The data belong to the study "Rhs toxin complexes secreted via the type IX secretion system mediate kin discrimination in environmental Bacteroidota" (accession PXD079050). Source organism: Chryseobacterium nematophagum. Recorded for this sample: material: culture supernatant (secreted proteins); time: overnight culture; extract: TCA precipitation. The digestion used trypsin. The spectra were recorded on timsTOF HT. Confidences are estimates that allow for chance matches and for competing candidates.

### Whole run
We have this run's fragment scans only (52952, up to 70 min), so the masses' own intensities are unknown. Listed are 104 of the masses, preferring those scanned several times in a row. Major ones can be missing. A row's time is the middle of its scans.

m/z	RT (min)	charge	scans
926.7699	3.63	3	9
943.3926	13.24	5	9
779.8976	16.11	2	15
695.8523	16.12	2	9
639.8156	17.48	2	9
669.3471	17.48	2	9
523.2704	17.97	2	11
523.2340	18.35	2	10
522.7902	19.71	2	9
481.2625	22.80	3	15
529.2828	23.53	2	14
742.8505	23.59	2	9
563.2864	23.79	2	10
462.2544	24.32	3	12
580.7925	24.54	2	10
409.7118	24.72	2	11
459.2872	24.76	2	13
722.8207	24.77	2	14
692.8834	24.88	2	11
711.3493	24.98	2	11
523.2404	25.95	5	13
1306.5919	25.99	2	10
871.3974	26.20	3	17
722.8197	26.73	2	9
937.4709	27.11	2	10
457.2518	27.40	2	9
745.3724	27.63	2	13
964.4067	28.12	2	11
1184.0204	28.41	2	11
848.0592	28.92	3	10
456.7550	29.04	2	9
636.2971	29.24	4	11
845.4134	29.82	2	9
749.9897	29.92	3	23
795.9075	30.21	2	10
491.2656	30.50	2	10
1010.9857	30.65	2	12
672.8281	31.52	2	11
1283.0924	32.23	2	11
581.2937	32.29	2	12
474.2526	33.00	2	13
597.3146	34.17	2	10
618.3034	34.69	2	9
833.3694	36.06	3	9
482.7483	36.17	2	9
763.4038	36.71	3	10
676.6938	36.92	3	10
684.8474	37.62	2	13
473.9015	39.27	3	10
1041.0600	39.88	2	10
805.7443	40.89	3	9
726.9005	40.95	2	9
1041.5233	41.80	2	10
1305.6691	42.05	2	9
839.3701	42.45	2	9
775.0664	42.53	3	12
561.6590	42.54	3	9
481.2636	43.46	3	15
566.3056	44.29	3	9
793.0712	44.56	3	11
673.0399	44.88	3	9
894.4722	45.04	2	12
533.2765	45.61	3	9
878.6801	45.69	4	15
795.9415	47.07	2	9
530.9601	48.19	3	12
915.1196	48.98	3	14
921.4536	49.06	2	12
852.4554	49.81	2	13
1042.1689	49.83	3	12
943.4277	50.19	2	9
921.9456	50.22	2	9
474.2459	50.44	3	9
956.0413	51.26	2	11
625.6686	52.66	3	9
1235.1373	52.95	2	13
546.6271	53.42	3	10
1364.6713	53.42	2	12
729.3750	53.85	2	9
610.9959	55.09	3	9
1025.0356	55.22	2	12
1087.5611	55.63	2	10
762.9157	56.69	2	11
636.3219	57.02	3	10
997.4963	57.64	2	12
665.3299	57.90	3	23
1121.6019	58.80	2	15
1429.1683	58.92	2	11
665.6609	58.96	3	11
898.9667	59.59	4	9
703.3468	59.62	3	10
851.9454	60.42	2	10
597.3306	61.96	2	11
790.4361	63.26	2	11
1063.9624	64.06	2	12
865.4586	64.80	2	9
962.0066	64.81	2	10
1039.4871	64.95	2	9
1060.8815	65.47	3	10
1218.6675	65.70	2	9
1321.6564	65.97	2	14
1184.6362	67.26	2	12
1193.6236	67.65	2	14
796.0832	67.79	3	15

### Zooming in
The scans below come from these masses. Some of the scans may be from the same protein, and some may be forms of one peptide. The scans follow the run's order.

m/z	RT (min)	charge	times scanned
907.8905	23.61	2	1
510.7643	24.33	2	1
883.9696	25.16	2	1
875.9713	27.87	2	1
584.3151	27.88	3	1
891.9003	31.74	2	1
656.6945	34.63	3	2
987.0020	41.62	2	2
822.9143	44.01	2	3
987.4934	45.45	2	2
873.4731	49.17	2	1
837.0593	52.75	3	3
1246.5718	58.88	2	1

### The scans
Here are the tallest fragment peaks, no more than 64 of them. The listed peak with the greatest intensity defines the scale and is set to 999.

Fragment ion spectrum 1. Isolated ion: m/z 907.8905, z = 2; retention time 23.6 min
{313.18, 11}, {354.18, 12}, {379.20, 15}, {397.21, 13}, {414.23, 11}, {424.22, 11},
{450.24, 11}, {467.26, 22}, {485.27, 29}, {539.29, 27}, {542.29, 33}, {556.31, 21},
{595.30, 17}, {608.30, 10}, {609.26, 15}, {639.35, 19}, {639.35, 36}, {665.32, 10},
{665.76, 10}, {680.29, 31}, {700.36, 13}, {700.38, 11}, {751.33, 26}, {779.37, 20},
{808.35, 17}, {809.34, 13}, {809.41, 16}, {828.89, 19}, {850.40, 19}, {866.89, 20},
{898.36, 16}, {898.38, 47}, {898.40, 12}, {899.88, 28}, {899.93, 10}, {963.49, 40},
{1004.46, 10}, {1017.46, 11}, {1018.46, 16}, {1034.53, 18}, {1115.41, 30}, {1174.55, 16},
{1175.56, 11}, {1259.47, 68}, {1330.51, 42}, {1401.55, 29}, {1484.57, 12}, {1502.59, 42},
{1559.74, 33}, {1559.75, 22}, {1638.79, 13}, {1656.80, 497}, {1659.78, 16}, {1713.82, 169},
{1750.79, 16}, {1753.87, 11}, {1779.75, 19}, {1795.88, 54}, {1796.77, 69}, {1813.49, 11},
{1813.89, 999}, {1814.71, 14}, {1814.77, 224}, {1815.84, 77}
Fragment matches:
ion	m/z
y5	609.26
y6 +A	680.29
y7 +A	751.33
y8 +M[Oxidation]	898.36
y10 +GC[Carbamidomethyl]	1115.41
y12 +GS	1259.47
y13 +A	1330.51
y13 2+	665.76
y14 +A	1401.55
y15 +T	1502.59
y16 2+ +I	808.35
b3 +QAI	313.18
b4 +T	414.23
b5 +A	485.27
b6 +A	556.31
b8 +GS	700.36
y15-H2O	1484.57
b4-NH3	397.21
b5-H2O	467.26
b6-NH3	539.29
p	1814.77
What it could be:
- QAITAAGSGC[Carbamidomethyl]M[Oxidation]AAM[Oxidation]DAEK, 0.90

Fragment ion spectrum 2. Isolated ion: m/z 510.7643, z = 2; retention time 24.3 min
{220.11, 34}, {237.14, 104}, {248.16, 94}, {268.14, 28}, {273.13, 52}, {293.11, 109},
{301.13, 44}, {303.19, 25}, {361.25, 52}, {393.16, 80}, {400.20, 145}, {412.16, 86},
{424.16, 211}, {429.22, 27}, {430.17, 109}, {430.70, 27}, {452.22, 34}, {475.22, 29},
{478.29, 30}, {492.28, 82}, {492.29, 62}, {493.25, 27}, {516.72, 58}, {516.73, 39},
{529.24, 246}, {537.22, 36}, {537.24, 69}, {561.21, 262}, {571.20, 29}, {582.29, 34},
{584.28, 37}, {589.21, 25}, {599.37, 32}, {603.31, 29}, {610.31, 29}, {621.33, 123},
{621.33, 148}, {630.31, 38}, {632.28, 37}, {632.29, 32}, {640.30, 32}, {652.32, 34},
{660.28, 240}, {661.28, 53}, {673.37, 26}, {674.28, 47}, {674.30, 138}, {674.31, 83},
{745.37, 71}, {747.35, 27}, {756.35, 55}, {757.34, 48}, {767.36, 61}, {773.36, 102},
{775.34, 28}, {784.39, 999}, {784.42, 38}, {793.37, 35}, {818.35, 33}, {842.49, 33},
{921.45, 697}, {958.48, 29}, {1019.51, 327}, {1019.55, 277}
Fragment matches:
ion	m/z
y2 +TK	248.16
y3 +I	361.25
y4 +M	492.28
y5 +E	621.33
y6 +Y	784.39
y7 +H	921.45
b2 +VH	237.14
b3 +Y	400.20
b4 +E	529.24
b5 +M	660.28
b6 +I	773.36
y6-NH3	767.36
y7-H2O 2+	452.22
a5	632.29
a6	745.37
int(HY-CO)	273.13
int(YE)	293.11
int(HY)	301.13
int(HYE-H2O)	412.16
int(YEM)	424.16
int(HYE)	430.17
int(EMIT)	475.22
int(YEMI)	537.24
int(HYEM)	561.21
What it could be:
- VHYEMITK, 0.99

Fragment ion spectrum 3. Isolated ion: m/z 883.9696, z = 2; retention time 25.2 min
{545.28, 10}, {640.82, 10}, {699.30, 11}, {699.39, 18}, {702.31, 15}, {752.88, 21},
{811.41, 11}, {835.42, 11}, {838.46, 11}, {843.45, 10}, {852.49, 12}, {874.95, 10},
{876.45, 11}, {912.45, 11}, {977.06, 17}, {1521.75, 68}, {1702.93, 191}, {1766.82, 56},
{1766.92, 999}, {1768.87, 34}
Fragment matches:
ion	m/z
y6	699.39
b13	1521.75
b7-H2O	835.42
b13-NH3 2+	752.88
p-H2O 2+	874.95
p	1766.92
What it could be:
- AM[Oxidation]IHRVENTPNIEVK, 0.60

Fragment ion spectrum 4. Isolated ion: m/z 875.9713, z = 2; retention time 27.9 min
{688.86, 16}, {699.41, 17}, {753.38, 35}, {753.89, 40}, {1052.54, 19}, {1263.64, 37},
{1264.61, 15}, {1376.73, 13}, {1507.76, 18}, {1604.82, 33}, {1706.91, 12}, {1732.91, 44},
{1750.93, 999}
Fragment matches:
ion	m/z
y6	699.41
b9	1052.54
b11 +PN	1263.64
b12 +I	1376.73
b12 2+	688.86
b13 2+ +E	753.38
b14 +V	1604.82
p	1750.93
b13 2+ iso1	753.89
What it could be:
- AMIHRVENTPNIEVK, 0.90

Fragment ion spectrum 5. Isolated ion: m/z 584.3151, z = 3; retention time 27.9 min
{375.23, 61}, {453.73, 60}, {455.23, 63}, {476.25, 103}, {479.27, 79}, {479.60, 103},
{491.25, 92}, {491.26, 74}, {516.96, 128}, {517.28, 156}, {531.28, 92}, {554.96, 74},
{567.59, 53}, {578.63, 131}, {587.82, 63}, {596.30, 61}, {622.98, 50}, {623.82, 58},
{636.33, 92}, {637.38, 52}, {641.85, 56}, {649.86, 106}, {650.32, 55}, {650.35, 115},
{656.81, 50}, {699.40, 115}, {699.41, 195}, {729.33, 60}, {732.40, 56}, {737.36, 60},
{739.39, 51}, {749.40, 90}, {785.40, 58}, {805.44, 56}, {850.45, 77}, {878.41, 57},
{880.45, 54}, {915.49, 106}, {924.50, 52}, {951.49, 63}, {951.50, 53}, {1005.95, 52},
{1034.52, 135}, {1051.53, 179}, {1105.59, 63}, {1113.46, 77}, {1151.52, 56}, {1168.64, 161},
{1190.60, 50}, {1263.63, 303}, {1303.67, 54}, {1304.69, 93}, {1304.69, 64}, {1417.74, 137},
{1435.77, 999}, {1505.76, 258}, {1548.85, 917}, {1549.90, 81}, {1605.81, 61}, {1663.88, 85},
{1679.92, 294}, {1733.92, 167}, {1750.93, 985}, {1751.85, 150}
Fragment matches:
ion	m/z
y3 +EVK	375.23
y6 +PNI	699.41
y11 2+	649.86
y12 +H	1435.77
y13 +I	1548.85
y13 3+	516.96
b8	951.49
b8 2+	476.25
b11 +TPN	1263.63
b13 +IE	1505.76
b9-H2O	1034.52
p-NH3 3+	578.63
p	1750.93
What it could be:
- AMIHRVENTPNIEVK, 0.99

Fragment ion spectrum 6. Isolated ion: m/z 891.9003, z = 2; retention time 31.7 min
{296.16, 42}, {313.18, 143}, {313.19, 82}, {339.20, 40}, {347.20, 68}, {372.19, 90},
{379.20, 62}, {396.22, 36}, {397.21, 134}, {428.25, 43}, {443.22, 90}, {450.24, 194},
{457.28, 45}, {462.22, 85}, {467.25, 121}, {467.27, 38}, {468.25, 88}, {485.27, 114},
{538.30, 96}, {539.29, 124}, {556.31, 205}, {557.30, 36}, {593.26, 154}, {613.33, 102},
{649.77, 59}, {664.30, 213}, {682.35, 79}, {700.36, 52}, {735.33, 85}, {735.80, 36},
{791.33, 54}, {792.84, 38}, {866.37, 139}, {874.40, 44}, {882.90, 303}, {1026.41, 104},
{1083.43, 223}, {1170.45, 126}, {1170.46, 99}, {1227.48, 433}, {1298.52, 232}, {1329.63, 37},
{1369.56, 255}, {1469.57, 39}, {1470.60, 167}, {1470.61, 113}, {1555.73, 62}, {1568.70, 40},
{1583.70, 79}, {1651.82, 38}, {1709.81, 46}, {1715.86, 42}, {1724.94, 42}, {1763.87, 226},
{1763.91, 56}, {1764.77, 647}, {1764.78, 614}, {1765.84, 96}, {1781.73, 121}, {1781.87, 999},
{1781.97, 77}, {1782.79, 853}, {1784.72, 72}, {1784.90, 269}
Relative to scan 1, this peptide measures about 31.98 Da lighter. The peaks in common include that scan's b3, b5, b6 and b8. Shifted by that mass, divided by the ion's charge: that scan's y8 to 866.37, y10 to 1083.43, y12 to 1227.48, y13 to 1298.52, y13 2+ to 649.77.
Fragment matches:
ion	m/z
y3 +AEK	347.20
y4 +D	462.22
y5 +M	593.26
y6 +A	664.30
y7 +A	735.33
y8 +M	866.37
y9 +C[Carbamidomethyl]	1026.41
y10 +G	1083.43
y11 +S	1170.46
y12 +G	1227.48
y13 +A	1298.52
y13 2+	649.77
y14 +A	1369.56
y15 +T	1470.60
y15 2+	735.80
y16 +I	1583.70
b3 +QAI	313.19
b5 +TA	485.27
b6 +A	556.31
b7 +G	613.33
b8 +S	700.36
b3-NH3	296.16
b4-H2O	396.22
b4-NH3	397.21
b5-H2O	467.27
b5-NH3	468.25
b6-H2O	538.30
b6-NH3	539.29
b8-H2O	682.35
a5	457.28
p-H2O 2+	882.90
p	1782.79
What it could be:
- QAITAAGSGC[Carbamidomethyl]MAAMDAEK, 0.99

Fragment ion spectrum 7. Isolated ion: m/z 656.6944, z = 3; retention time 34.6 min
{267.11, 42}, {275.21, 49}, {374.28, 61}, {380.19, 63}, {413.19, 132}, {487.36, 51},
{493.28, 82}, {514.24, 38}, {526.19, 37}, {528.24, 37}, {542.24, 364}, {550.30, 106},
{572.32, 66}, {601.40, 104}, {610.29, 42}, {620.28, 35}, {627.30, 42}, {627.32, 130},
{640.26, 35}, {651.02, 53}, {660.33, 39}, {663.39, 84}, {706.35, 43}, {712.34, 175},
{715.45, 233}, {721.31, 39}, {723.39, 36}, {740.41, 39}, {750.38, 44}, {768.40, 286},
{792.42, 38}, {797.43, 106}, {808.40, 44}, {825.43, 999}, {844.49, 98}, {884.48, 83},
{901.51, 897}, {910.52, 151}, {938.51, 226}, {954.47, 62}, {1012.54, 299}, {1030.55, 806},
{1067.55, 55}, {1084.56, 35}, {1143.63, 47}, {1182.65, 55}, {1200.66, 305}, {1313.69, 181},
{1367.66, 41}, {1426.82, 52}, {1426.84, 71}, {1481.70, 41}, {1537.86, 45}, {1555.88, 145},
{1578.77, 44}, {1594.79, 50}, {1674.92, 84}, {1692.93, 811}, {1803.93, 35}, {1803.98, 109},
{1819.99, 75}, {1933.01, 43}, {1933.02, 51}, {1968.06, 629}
Fragment matches:
ion	m/z
y2 +KK	275.21
y3 +V	374.28
y4 +L	487.36
y5 +N	601.40
y6 +N	715.45
y7 +E	844.49
y8 +G	901.51
y9 +E	1030.55
y10 +I	1143.63
y10 2+	572.32
y11 +G	1200.66
y13 +LI	1426.82
y14 +E	1555.88
y15 +H	1692.93
b3 +FQH	413.19
b4 +E	542.24
b6 +LI	768.40
b7 +G	825.43
b8 +I	938.51
b9 +E	1067.55
b12 +GEN	1367.66
b13 +N	1481.70
b14 +L	1594.79
y8-NH3	884.48
y9-H2O	1012.54
y11-H2O	1182.65
y14-H2O	1537.86
y15-H2O	1674.92
y16-NH3	1803.98
b7-NH3	808.40
b16-H2O	1803.93
a4	514.24
a6	740.41
a7	797.43
a8	910.52
p-NH3 3+	651.02
p	1968.06
int(HE)	267.11
int(HEL)	380.19
int(HELI)	493.28
What it could be:
- FQHELIGIEGENNLVKK, 0.99

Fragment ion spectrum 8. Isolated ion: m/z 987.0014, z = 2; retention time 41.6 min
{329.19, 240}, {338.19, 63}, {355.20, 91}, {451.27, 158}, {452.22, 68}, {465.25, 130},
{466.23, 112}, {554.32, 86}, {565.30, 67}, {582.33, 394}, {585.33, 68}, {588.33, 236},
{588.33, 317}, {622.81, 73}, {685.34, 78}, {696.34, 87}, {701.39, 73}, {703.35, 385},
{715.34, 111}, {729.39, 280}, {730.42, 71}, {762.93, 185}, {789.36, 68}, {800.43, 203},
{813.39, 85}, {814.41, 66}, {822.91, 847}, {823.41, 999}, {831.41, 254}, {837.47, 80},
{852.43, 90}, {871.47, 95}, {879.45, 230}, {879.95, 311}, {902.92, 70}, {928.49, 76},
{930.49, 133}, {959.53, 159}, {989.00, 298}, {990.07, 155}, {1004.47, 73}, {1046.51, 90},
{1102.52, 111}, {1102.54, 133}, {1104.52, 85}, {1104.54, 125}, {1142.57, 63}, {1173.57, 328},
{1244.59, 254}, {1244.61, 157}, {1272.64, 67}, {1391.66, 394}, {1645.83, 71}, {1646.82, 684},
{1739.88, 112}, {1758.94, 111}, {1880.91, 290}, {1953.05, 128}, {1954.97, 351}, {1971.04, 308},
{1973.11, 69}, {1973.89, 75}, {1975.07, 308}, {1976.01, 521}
Fragment matches:
ion	m/z
y2 +YR	338.19
y3 +I	451.27
y4 +H	588.33
y5 +D	703.35
y6 +Q	831.41
y7 +V	930.49
y9 +GD	1102.54
y10 +A	1173.57
y11 +A	1244.59
y11 2+	622.81
y12 +F	1391.66
y12 2+	696.34
y15 2+ +PGV	822.91
y16 2+ +L	879.45
b3 +TNL	329.19
b6 +PGV	582.33
b7 +F	729.39
b8 +A	800.43
b9 +A	871.47
b10 +G	928.49
b12 +DV	1142.57
y5-H2O	685.34
y6-H2O	813.39
y15-NH3 2+	814.41
y16-H2O	1739.88
b5-H2O	465.25
b5-NH3	466.23
b6-NH3	565.30
y15 2+ iso1	823.41
y16 2+ iso1	879.95
What it could be:
- TNLPGVFAAGDVQDHIYR, 0.99

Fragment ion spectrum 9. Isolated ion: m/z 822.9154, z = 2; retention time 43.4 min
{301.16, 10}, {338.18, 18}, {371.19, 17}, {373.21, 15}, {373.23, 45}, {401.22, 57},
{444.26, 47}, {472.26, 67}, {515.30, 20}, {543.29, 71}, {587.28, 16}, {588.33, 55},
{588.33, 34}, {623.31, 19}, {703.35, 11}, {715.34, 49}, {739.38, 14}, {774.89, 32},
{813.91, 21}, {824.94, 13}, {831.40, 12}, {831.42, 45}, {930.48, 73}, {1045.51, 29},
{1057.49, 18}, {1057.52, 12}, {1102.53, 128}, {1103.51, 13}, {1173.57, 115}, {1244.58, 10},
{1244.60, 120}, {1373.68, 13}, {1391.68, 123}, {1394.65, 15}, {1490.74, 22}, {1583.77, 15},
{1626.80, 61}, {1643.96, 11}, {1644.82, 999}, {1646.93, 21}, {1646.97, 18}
Relative to scan 8, this peptide measures about 328.17 Da lighter. Shared peaks include scan 8's y4, y5, y6, y7, y9, y10, y11 and y12. Shifted by that mass: scan 8's b7 to 401.22 (b4 here), b8 to 472.26 (b5 here), b9 to 543.29 (b6 here).
Fragment matches:
ion	m/z
y2 +YR	338.18
y4 +HI	588.33
y5 +D	703.35
y6 +Q	831.42
y7 +V	930.48
y8 +D	1045.51
y9 +G	1102.53
y10 +A	1173.57
y10 2+	587.28
y11 +A	1244.60
y12 +F	1391.68
y13 +V	1490.74
b4	401.22
b5 +A	472.26
b6 +A	543.29
b8 +GD	715.34
b11 +VQD	1057.49
y12-H2O	1373.68
a4	373.23
a5	444.26
a6	515.30
p-H2O 2+	813.91
p	1644.82
What it could be:
- PGVFAAGDVQDHIYR, 0.99

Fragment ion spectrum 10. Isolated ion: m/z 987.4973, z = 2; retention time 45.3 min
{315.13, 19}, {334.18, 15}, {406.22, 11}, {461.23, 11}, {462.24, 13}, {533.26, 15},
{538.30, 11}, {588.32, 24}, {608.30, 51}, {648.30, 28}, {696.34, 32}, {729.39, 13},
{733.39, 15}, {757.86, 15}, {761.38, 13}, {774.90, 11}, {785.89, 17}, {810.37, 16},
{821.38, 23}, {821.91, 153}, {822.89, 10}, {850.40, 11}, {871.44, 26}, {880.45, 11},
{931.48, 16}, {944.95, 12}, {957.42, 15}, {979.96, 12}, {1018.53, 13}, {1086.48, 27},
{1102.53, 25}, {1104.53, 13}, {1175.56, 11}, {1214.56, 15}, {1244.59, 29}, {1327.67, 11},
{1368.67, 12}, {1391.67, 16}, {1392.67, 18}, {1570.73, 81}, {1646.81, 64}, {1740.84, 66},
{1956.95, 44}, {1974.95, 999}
Fragment matches:
ion	m/z
y4	588.32
y9	1102.53
y11 +AA	1244.59
y12 +F	1391.67
y12 2+	696.34
b7	729.39
y16-NH3	1740.84
y12 iso1	1392.67
What it could be:
- TNLPGVFAAGDVQDHIYR via the M+1 peak, 0.55

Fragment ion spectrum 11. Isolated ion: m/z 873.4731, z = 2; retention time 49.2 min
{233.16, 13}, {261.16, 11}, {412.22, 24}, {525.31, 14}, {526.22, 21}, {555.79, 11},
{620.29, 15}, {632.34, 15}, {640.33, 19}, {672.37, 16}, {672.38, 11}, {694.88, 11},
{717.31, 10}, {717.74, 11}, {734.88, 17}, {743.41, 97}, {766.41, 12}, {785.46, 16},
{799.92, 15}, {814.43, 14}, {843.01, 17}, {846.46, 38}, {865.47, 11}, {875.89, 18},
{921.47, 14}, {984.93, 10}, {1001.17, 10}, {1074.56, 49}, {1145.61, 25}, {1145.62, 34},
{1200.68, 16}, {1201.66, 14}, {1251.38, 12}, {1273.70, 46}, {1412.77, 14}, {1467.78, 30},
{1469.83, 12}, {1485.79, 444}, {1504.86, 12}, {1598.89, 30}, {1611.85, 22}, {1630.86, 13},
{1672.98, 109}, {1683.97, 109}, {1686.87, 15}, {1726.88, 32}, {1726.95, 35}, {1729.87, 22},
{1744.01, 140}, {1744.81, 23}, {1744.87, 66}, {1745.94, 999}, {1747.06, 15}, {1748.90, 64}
Fragment matches:
ion	m/z
y6	620.29
y8 +LI	846.46
y10 +ID	1074.56
y11 +A	1145.61
y12 +K	1273.70
y13 2+ +D	694.88
y14 +P	1485.79
y14 2+	743.41
y15 +L	1598.89
y15 2+	799.92
b2 +FL	261.16
b6	672.37
b7 +I	785.46
y14-H2O	1467.78
y14-NH3 2+	734.88
a2	233.16
p	1745.94
int(PDKA)	412.22
int(PDKAID)	640.33
What it could be:
- FLPDKAIDLIDEASAK, 0.99

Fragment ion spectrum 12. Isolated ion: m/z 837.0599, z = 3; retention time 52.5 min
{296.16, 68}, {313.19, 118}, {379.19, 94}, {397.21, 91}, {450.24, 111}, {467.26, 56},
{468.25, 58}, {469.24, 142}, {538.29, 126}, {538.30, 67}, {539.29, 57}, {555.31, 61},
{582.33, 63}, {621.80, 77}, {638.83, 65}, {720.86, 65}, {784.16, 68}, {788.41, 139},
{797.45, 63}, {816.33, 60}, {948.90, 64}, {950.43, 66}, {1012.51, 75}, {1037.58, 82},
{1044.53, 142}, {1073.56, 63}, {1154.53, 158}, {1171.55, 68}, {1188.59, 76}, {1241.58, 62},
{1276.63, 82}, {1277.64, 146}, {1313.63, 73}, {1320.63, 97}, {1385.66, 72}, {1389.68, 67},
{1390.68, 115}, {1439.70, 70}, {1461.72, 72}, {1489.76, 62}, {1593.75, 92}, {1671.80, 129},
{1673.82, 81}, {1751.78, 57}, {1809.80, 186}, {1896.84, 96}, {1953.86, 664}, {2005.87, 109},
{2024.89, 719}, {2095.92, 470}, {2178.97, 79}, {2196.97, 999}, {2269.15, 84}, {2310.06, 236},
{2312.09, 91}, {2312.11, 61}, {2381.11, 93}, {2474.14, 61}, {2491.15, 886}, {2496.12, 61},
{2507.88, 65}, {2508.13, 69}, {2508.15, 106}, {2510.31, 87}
Against scan 6, the neutral mass is about 726.37 Da heavier. Shared peaks include that scan's b3. Shifted by that mass: scan 6's y3 to 1073.56 (y9 here), y4 to 1188.59 (y10 here), y6 to 1390.68 (y12 here), y7 to 1461.72 (y13 here), y10 to 1809.80 (y16 here).
Fragment matches:
ion	m/z
y4	469.24
y5 +L	582.33
y9	1073.56
y10 +D	1188.59
y12 +AM	1390.68
y13 +A	1461.72
y16 +GC[Carbamidomethyl]M	1809.80
y17 +S	1896.84
y18 +G	1953.86
y19 +A	2024.89
y20 +A	2095.92
y21 +T	2196.97
y22 +I	2310.06
y23 +A	2381.11
b3 +QAI	313.19
y10-NH3	1171.55
y21-H2O	2178.97
b3-NH3	296.16
b4-NH3	397.21
b5-H2O	467.26
b5-NH3	468.25
b6-H2O	538.29
b6-NH3	539.29
What it could be:
- QAITAAGSGC[Carbamidomethyl]MAAMDAEKYLAELH, 0.99

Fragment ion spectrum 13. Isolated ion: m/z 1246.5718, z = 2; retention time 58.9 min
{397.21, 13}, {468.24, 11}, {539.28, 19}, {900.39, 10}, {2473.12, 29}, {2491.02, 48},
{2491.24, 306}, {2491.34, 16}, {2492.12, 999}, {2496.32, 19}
Fragment matches:
ion	m/z
b4	397.21
b5 +A	468.24
b6 +A	539.28
b10	900.39
p	2492.12
What it could be:
- [Gln->pyro-Glu]-QAITAAGSGC[Carbamidomethyl]MAAMDAEKYLAELH, 0.60

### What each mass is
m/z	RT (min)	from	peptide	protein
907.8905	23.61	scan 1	QAITAAGSGC[Carbamidomethyl]M[Oxidation]AAM[Oxidation]DAEK	trxB
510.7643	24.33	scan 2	VHYEMITK	trxB
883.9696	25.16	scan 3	AM[Oxidation]IHRVENTPNIEVK (uncertain)	trxB, if the peptide is right
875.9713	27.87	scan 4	AMIHRVENTPNIEVK	trxB
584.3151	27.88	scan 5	AMIHRVENTPNIEVK	trxB
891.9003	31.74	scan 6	QAITAAGSGC[Carbamidomethyl]MAAMDAEK	trxB
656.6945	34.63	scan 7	FQHELIGIEGENNLVKK	trxB
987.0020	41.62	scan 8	TNLPGVFAAGDVQDHIYR	trxB
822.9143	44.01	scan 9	PGVFAAGDVQDHIYR	trxB
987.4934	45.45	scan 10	TNLPGVFAAGDVQDHIYR via the M+1 peak (uncertain)	trxB, if the peptide is right
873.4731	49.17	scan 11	FLPDKAIDLIDEASAK	clpB
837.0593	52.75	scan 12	QAITAAGSGC[Carbamidomethyl]MAAMDAEKYLAELH	trxB
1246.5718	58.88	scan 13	[Gln->pyro-Glu]-QAITAAGSGC[Carbamidomethyl]MAAMDAEKYLAELH (uncertain)	trxB, if the peptide is right

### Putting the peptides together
- Scans 1, 2, 4, 5, 6, 7, 8, 9 and 12: 7 peptides of Thioredoxin reductase (trxB, A0A3M7TGU9). These scans cover residues 79-86, 188-219 and 272-313 of its 313 residues. Scans 3, 10 and 13 may belong here too.